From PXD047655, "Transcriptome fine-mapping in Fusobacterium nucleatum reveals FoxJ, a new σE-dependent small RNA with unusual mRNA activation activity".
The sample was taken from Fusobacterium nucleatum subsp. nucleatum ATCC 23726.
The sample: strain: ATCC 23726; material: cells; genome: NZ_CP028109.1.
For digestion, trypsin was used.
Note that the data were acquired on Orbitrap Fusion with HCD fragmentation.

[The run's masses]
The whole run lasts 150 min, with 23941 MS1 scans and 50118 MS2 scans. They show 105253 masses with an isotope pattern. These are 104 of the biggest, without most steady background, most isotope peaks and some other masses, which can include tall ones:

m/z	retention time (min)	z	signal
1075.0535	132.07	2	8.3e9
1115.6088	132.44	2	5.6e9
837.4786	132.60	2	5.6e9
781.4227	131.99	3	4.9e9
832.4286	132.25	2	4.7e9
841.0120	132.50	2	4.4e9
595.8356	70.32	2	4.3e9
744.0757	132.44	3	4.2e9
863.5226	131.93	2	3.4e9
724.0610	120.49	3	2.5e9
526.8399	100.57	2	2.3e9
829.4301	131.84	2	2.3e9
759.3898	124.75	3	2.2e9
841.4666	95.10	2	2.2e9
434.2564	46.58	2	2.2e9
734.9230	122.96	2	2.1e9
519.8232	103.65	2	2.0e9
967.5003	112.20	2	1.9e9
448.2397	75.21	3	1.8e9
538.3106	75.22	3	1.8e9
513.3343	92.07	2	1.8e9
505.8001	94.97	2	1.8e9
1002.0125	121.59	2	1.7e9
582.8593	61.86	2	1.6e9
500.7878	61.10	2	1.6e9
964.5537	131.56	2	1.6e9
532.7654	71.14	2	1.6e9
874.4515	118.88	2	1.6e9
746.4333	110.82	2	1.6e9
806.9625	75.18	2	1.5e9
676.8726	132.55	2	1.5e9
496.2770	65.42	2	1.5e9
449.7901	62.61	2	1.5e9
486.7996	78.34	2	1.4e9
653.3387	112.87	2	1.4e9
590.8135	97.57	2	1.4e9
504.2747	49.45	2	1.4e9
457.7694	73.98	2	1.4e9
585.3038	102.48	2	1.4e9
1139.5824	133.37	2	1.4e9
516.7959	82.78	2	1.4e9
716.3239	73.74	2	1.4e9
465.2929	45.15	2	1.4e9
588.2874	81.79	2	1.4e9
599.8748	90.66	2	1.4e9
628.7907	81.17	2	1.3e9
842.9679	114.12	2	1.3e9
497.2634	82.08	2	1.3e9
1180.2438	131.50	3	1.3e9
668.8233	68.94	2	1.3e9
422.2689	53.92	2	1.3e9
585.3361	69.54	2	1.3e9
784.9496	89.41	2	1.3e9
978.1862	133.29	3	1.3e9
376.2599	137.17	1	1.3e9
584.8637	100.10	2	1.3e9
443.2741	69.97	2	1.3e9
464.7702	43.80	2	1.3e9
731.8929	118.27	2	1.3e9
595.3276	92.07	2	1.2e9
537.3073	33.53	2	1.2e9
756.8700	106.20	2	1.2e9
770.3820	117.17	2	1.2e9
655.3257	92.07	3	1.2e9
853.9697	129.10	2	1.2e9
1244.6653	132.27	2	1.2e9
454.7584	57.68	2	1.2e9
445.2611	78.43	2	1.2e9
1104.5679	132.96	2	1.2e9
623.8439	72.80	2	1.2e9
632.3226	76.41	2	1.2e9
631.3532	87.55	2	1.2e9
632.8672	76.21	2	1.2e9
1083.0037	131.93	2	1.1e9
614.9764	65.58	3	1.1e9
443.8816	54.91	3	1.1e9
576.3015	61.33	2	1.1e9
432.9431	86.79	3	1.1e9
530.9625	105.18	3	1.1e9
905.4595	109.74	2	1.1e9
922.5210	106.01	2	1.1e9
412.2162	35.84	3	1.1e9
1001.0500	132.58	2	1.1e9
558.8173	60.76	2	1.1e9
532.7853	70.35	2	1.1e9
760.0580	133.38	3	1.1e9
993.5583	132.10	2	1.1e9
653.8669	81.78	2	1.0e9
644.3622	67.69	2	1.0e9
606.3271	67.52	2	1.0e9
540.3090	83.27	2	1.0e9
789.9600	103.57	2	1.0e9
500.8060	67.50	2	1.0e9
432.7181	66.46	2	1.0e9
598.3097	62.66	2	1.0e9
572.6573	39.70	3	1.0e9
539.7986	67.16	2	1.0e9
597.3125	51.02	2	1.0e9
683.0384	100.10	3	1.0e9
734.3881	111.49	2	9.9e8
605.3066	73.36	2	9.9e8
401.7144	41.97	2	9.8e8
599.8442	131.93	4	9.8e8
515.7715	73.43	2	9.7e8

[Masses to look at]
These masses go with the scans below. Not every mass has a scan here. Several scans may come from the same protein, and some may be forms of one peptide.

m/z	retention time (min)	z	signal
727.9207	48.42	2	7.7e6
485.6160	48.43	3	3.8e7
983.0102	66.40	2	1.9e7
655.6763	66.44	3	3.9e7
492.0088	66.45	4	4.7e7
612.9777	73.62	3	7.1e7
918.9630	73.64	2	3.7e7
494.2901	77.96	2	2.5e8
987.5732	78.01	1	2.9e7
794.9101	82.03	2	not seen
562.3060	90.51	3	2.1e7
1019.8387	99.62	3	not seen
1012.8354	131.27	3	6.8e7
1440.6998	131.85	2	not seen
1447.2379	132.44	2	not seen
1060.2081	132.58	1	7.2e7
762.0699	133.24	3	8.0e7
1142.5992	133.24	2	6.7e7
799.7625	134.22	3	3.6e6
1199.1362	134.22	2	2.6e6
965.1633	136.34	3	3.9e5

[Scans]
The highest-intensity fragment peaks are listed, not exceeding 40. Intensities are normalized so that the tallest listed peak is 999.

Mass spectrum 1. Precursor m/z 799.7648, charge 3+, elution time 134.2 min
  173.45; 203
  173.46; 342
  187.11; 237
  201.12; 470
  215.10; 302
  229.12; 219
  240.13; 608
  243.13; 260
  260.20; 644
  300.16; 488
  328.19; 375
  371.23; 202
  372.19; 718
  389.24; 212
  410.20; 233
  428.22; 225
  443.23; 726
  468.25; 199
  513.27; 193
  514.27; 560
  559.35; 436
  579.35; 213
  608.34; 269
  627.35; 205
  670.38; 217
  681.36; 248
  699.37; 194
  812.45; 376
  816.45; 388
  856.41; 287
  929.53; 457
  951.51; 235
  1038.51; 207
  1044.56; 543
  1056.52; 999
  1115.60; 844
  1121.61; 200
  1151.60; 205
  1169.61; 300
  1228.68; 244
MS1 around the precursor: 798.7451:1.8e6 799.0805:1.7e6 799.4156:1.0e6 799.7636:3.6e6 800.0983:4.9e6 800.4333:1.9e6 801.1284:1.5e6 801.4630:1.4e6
Interpretation: LSVGLENVEDIIADLEQGLEKI - 99%
Annotation:
- 1056.52: b10
- 1115.60: y10
- 260.20: y2
- 514.27: y9-NH3(2+)
- 1044.56: y9
- 300.16: int GLE
- 201.12: b2
- 929.53: y8
- 559.35: y5
- 816.45: y7
- 812.45: b8
- 1169.61: b11
- 243.13: int LE
- 1228.68: y11
- 187.11: int SV
- 428.22: int LEQG
- 229.12: int VE
- 670.38: y6-NH3
- 389.24: y3
- 1038.51: b10-H2O
- 1151.60: b11-H2O
- 371.23: y3-H2O

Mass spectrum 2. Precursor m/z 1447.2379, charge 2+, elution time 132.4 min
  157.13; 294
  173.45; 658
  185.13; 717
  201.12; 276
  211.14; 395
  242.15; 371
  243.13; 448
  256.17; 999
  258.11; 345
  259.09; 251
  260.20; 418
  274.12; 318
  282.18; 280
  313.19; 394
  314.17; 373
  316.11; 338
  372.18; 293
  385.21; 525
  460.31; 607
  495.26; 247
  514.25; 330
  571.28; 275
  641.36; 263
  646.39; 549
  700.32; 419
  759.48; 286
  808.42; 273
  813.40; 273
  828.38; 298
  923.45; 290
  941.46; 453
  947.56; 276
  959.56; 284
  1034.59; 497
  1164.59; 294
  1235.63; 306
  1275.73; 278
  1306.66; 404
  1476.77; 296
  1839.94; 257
Interpretation: IAALEEGEAGIAMSSGMGAISSTLWTVLK - 90%
Annotation:
- 256.17: b3
- 185.13: b2
- 460.31: y4
- 646.39: y5
- 385.21: int AALE
- 1034.59: y9
- 941.46: b10
- 243.13: int LE
- 260.20: y2
- 313.19: int AGIA
- 314.17: int ALE
- 242.15: int AGI
- 258.11: int GEA
- 316.11: int EEG
- 157.13: a2
- 372.18: int LEE
- 923.45: b10-H2O
- 759.48: y6
- 1275.73: y12
- 947.56: y8
- 201.12: int IS
- 813.40: b8
- 1839.94: y18
- 259.09: int EE

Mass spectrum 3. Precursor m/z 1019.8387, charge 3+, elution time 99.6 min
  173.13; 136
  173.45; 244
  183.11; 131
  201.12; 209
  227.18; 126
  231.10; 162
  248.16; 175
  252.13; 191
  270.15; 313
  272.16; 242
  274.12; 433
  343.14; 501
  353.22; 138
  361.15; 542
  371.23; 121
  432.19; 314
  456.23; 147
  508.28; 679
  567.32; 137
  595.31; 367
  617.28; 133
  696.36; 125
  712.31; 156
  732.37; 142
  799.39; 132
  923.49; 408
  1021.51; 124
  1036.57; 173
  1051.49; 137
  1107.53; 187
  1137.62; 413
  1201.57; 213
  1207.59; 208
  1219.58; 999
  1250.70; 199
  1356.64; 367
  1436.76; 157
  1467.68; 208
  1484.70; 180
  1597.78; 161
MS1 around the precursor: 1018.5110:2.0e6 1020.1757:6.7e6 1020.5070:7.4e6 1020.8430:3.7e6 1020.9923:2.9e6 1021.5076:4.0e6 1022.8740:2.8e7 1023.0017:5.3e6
Interpretation: LC(+57.02)SLAVSLGDTETLIQHPASMTHSPYTK - 99%
Annotation:
- 1219.58: y11
- 508.28: y4
- 361.15: b3
- 343.14: b3-H2O
- 274.12: b2
- 595.31: y5
- 1356.64: y12
- 432.19: int C(+57.02)SLA
- 272.16: int SLA
- 1201.57: y11-H2O
- 201.12: int SL
- 1467.68: y13-NH3
- 1207.59: y22(2+)
- 1107.53: y20(2+)
- 1484.70: y13
- 248.16: y2
- 231.10: int TE
- 1597.78: y14
- 456.23: b4-H2O
- 732.37: y6
- 1051.49: y9
- 173.13: int SL-CO
- 183.11: int SL-H2O
- 227.18: int LI
- 1021.51: y18(2+)
- 371.23: int SLAV

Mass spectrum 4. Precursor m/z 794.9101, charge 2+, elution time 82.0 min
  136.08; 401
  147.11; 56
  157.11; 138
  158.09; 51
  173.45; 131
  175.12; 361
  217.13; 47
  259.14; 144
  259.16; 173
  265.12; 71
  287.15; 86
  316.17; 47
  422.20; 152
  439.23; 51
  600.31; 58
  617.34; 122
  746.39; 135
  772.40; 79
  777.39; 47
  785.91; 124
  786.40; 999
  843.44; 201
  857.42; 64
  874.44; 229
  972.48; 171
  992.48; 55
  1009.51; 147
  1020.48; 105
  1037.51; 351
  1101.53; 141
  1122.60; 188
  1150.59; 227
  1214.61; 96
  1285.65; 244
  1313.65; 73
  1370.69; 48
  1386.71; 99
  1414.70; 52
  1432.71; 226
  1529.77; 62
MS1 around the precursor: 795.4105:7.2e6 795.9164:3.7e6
Interpretation: RFALEEAGYIYTR - 99%
Annotation:
- 786.40: parent-NH3(2+)
- 136.08: Imm-Y
- 175.12: y1
- 1037.51: b9
- 1285.65: y11
- 874.44: b8
- 1150.59: b10
- 1432.71: y12
- 843.44: y7
- 1122.60: a10
- 972.48: y8
- 422.20: y3-NH3
- 1009.51: a9
- 259.14: y2-NH3
- 1101.53: y9
- 157.11: y1-H2O
- 746.39: b6
- 785.91: parent-H2O(2+)
- 617.34: b5
- 1020.48: b9-NH3
- 1386.71: a12
- 1214.61: y10
- 287.15: b2-NH3
- 772.40: y6
- 1313.65: b11
- 265.12: int YT
- 857.42: b8-NH3
- 600.31: b5-NH3
- 1414.70: b12
- 158.09: y1-NH3
- 439.23: y3

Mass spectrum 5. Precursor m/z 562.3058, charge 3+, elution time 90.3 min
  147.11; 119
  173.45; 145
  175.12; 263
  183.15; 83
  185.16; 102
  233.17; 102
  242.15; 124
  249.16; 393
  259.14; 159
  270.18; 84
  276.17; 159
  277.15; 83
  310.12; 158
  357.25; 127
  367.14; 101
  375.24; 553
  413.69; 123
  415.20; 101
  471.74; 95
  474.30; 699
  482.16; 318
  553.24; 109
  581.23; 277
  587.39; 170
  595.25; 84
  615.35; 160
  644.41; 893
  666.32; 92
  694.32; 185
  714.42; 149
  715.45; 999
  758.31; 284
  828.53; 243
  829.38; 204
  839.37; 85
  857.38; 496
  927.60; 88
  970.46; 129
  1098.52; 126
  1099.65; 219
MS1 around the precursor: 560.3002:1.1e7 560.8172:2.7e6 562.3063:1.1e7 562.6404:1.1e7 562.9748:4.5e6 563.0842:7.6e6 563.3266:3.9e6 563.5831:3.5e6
Interpretation: YLN(+0.98)GHGDVIAGLVVTR - 95%
Annotation:
- 715.45: y7
- 644.41: y6
- 474.30: y4
- 375.24: y3
- 857.38: b8
- 249.16: a2
- 758.31: b7
- 175.12: y1
- 828.53: y8
- 1099.65: y11
- 829.38: a8
- 587.39: y5
- 276.17: y2
- 310.12: int N(+0.98)GH
- 970.46: b9
- 1098.52: b11
- 242.15: int IAG
- 367.14: int N(+0.98)GHG
- 927.60: y9
- 839.37: b8-H2O
- 270.18: int GLV
- 277.15: b2

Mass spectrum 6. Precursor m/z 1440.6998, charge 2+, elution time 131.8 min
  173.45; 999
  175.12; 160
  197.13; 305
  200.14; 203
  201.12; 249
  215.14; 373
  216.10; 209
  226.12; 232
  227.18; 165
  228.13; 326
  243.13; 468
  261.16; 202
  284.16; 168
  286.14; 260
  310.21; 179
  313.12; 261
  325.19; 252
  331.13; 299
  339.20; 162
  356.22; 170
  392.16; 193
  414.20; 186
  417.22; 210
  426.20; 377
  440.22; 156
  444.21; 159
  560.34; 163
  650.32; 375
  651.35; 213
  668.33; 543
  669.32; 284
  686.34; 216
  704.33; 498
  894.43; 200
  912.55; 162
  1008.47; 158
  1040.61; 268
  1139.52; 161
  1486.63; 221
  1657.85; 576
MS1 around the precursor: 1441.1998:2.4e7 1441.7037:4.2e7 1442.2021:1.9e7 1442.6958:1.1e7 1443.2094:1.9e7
Interpretation: NLYGTLAMPIYQTSTFIFDSAEQGGR - 60%
Annotation:
- 704.33: y7
- 228.13: b2
- 417.22: y4
- 200.14: a2
- 175.12: y1

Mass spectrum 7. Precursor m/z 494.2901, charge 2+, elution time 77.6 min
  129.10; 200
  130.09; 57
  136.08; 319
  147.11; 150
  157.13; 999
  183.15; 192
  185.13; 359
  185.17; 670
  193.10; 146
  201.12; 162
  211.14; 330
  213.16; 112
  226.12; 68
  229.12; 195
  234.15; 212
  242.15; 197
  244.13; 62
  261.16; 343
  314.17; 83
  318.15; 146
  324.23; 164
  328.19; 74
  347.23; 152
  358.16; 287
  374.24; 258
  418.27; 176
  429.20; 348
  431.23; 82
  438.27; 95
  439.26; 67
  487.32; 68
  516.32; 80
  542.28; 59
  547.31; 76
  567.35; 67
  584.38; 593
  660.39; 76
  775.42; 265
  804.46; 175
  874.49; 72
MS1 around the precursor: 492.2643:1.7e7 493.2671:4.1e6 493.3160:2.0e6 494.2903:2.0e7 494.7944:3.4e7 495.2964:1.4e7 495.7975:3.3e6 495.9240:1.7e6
Interpretation: IVDLEALSK - 99%
Annotation:
- 185.17: a2
- 429.20: int DLEA
- 358.16: int DLE
- 775.42: y7
- 234.15: y2
- 129.10: y1-H2O
- 418.27: y4
- 201.12: y4-NH3(2+)
- 347.23: y3
- 147.11: y1
- 213.16: b2
- 314.17: int LEA
- 547.31: y5
- 660.39: y6
- 328.19: b3
- 874.49: y8
- 130.09: y1-NH3
Likely interfering peptide: ALGYPLLNK, 2+, precursor 494.80. Ions: b2 185.13, b3 242.15, y2 261.16, y3 374.24, y4 487.32, y5 584.38, y7 804.46

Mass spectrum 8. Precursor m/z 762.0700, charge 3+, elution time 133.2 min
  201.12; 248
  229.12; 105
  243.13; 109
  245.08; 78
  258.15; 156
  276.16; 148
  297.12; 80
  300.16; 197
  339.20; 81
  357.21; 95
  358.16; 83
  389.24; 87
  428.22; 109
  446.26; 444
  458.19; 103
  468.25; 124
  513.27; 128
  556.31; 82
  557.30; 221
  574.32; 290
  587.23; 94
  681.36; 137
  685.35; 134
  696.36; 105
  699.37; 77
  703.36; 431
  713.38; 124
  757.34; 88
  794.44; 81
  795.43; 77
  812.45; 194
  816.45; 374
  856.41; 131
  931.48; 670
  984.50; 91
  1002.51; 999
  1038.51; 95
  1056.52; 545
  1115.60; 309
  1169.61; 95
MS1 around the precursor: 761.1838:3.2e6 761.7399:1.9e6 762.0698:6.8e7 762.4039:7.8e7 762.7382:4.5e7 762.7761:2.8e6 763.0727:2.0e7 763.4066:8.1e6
Relative to scan 1, the neutral mass is about 113.08 Da lighter. The peaks in common include scan 1's b2, b8, b10 and b11. Moved by the same mass: that scan's y3 to 276.16 (y2 here), y5 to 446.26 (y4 here), y7 to 703.36 (y6 here), y8 to 816.45 (y7 here), y9 to 931.48 (y8 here).
Interpretation: LSVGLENVEDIIADLEQGLEK - 99%
Annotation:
- 1002.51: y9
- 931.48: y8
- 1056.52: b10
- 446.26: y4
- 703.36: y6
- 816.45: y7
- 1115.60: y10
- 574.32: y5
- 201.12: b2
- 557.30: y5-NH3
- 300.16: int GLE
- 812.45: b8
- 258.15: y2-H2O
- 276.16: y2
- 685.35: y6-H2O
- 713.38: b7
- 243.13: int LE
- 428.22: int LEQG
- 696.36: b7-NH3
- 229.12: int VE
- 458.19: int NVED
- 1038.51: b10-H2O
- 357.21: b4
- 1169.61: b11
- 984.50: y9-H2O
- 389.24: y3
- 358.16: int EDI
- 556.31: y5-H2O
- 794.44: b8-H2O
- 339.20: b4-H2O
- 245.08: int ED
- 795.43: b8-NH3

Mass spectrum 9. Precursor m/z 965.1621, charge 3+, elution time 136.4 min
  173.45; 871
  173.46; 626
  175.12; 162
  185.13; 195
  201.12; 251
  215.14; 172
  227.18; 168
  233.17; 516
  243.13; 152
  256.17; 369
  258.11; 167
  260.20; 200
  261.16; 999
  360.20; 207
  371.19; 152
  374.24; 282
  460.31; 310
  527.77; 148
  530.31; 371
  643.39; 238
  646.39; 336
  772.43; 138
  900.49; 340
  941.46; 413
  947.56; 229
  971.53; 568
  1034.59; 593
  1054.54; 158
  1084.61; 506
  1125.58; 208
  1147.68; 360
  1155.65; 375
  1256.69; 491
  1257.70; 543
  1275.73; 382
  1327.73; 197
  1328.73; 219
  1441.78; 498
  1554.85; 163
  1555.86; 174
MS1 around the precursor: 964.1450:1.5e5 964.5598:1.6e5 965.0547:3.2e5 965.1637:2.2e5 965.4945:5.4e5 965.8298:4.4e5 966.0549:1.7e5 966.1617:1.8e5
The same neutral mass as scan 2, in a different charge state, but 4 min later. The peaks in common include that scan's b3, b10, y2, y4, y5, y8, y9 and y12.
Interpretation: IAALEEGEAGIAMSSGMGAISSTLWTVLK - 90%
Annotation:
- 1034.59: y9
- 941.46: b10
- 1275.73: y12
- 256.17: b3
- 1147.68: y10
- 646.39: y5
- 460.31: y4
- 947.56: y8
- 1125.58: b12
- 260.20: y2
- 185.13: b2
- 258.11: int GEA
- 1054.54: b11
- 371.19: int EAGI
Likely interfering peptide: LFIINATALAQEIGLGQR, 2+, precursor 964.55. Ions: y1 175.12, b2 261.16, y3 360.20, b3 374.24, y5 530.31, y6 643.39, y7 772.43, y8 900.49, y9 971.53, y10 1084.61, y11 1155.65, y12 1256.69, y13 1327.73, y14 1441.78, y15 1554.85

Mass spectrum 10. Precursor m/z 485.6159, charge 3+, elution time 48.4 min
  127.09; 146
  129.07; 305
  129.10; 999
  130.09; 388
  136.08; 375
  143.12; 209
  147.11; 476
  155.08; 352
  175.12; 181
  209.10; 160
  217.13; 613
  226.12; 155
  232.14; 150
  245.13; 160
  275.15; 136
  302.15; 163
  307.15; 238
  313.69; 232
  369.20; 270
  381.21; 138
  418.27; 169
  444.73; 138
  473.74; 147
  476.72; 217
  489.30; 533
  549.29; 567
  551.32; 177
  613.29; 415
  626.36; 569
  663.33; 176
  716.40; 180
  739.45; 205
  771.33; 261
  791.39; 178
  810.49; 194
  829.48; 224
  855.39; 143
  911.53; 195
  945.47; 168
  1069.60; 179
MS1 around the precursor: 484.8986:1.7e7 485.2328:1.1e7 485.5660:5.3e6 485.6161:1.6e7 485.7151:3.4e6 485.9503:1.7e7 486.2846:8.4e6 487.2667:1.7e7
Interpretation: KSGLGTTAIHAGTLK - 99%
Annotation:
- 129.10: y1-H2O
- 626.36: y6
- 489.30: y5
- 147.11: y1
- 130.09: y1-NH3
- 313.69: y6(2+)
- 829.48: b9
- 739.45: y7
- 911.53: y9
- 810.49: y8
- 716.40: b8
- 1069.60: y11
- 418.27: y4

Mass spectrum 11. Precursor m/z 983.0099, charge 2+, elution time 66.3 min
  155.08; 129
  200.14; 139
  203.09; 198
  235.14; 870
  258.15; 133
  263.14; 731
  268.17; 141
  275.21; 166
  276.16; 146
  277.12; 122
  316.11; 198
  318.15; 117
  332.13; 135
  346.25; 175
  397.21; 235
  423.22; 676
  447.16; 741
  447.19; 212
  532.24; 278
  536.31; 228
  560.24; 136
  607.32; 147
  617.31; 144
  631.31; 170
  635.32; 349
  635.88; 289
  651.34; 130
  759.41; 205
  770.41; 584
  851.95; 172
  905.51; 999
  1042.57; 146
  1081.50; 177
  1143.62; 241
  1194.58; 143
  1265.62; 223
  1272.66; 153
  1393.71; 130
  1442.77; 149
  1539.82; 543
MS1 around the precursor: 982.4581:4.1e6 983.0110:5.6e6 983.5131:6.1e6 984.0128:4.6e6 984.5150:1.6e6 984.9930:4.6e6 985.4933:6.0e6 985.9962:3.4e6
Interpretation: VYYPGLETHPGYEIAKK - 99%
Annotation:
- 905.51: y8
- 235.14: a2
- 263.14: b2
- 770.41: y14(2+)
- 1539.82: y14
- 635.32: int PGLETH
- 1143.62: y10
- 397.21: int PGLE
- 447.19: int PGYE
- 346.25: y3
- 851.95: y15(2+)
- 631.31: int PGYEIA
- 275.21: y2
- 1272.66: y11
- 1442.77: y13
- 1042.57: y9
- 268.17: int PGL
- 200.14: int AK
- 155.08: int PG
- 318.15: int YPG

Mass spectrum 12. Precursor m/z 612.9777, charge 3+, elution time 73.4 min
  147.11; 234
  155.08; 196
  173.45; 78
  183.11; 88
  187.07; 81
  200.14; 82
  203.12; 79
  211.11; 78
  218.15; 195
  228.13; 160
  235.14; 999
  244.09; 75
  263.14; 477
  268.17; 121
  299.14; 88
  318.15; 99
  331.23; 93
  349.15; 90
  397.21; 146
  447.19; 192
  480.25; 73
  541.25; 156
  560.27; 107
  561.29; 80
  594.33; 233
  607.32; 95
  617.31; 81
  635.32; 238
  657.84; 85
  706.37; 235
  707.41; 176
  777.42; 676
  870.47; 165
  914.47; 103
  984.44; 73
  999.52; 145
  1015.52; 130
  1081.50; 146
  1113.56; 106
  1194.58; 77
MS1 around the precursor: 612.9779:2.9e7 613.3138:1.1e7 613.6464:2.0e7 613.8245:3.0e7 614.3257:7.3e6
Relative to scan 11, the neutral mass is about 128.09 Da lighter. Recurring here: scan 11's b2. Moved by the same mass: that scan's y2 to 147.11 (y1 here), y3 to 218.15 (y2 here), y8 to 777.42 (y7 here), y9 to 914.47 (y8 here), y10 to 1015.52 (y9 here).
Interpretation: VYYPGLETHPGYEIAK - 99%
Annotation:
- 235.14: a2
- 777.42: y7
- 263.14: b2
- 635.32: int PGLETH
- 706.37: y13(2+)
- 147.11: y1
- 155.08: int PG
- 218.15: y2
- 447.19: int PGYE
- 397.21: int PGLE
- 1015.52: y9
- 268.17: int PGL
- 560.27: int PGYEI
- 914.47: y8
- 318.15: int YPG
- 331.23: y3
- 657.84: y12(2+)
- 200.14: y2-H2O
Likely interfering peptide: INEYLGQYVK, 2+, precursor 613.83. Ions: b2 228.13, y5 594.33, y6 707.41, y7 870.47, y8 999.52, y9 1113.56

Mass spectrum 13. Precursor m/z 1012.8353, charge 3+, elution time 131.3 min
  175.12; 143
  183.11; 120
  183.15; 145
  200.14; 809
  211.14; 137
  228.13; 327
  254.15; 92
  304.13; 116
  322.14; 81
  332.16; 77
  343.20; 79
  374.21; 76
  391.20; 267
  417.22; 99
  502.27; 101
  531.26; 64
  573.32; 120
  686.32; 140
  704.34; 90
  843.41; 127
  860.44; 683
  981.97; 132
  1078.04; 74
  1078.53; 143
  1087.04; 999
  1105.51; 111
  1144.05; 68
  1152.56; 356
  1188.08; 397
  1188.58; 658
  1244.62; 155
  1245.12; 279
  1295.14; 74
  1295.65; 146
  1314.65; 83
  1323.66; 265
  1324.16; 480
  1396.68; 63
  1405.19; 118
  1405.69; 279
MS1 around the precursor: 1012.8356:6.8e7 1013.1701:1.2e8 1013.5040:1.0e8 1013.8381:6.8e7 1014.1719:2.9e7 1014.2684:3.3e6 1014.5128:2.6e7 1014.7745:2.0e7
Interpretation: NLYGTLAMPIYQTSTFIFDSAEQGGRR - 90%
Annotation:
- 1087.04: y19(2+)
- 200.14: a2
- 860.44: y8
- 1188.58: y21(2+) iso1
- 1324.16: y24(2+) iso1
- 1188.08: y21(2+)
- 1152.56: y20(2+)
- 228.13: b2
- 1405.69: y25(2+) iso1
- 1245.12: y22(2+) iso1
- 391.20: b3
- 1323.66: y24(2+)
- 1244.62: y22(2+)
- 1295.65: y23(2+) iso1
- 183.15: int PI-CO
- 1078.53: y19-NH3(2+)
- 175.12: y1
- 211.14: int PI
- 981.97: y17(2+)
- 843.41: y8-NH3
- 573.32: y5
- 1405.19: y25(2+)
- 304.13: int YGT-H2O
- 1105.51: y10-NH3
- 502.27: int PIYQ
- 417.22: int TLAM
- 1314.65: y24-H2O(2+)
- 322.14: int YGT
- 343.20: int GTLA
- 374.21: int PIY
- 1078.04: y19-H2O(2+)
- 1295.14: y23(2+)
- 1144.05: y20-NH3(2+)
- 531.26: b5-H2O
- 1396.68: y25-NH3(2+)

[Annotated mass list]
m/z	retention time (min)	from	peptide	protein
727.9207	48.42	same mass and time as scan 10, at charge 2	KSGLGTTAIHAGTLK	FN1419
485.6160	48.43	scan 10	KSGLGTTAIHAGTLK	FN1419
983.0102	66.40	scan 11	VYYPGLETHPGYEIAKK	FN1419
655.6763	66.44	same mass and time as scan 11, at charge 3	VYYPGLETHPGYEIAKK	FN1419
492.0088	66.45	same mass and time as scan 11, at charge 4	VYYPGLETHPGYEIAKK	FN1419
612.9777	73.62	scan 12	VYYPGLETHPGYEIAK	FN1419
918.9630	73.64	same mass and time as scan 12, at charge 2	VYYPGLETHPGYEIAK	FN1419
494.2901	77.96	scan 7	IVDLEALSK	FN1419
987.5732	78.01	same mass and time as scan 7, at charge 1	IVDLEALSK	FN1419
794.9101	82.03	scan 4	RFALEEAGYIYTR	FN1419
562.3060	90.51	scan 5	YLN(+0.98)GHGDVIAGLVVTR	FN1419
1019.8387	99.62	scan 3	LC(+57.02)SLAVSLGDTETLIQHPASMTHSPYTK	FN1419
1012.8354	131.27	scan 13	NLYGTLAMPIYQTSTFIFDSAEQGGRR	FN1419
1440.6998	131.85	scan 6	NLYGTLAMPIYQTSTFIFDSAEQGGR (uncertain)	FN1419, if the peptide is right
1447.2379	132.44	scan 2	IAALEEGEAGIAMSSGMGAISSTLWTVLK	FN1419
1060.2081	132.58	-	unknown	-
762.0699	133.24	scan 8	LSVGLENVEDIIADLEQGLEK	FN1419
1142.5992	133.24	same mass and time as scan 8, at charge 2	LSVGLENVEDIIADLEQGLEK	FN1419
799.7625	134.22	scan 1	LSVGLENVEDIIADLEQGLEKI	FN1419
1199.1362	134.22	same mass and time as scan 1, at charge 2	LSVGLENVEDIIADLEQGLEKI	FN1419
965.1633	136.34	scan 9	IAALEEGEAGIAMSSGMGAISSTLWTVLK	FN1419

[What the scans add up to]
- Scans 1, 2, 3, 4, 5, 7, 8, 9, 10, 11, 12 and 13: 11 peptides of L-methionine gamma-lyase (FN1419, Q8RDT4). These scans cover residues 5-58, 71-99, 163-171, 210-225, 287-303, 332-359 and 374-395 of its 395 residues. Scan 6 may belong here too.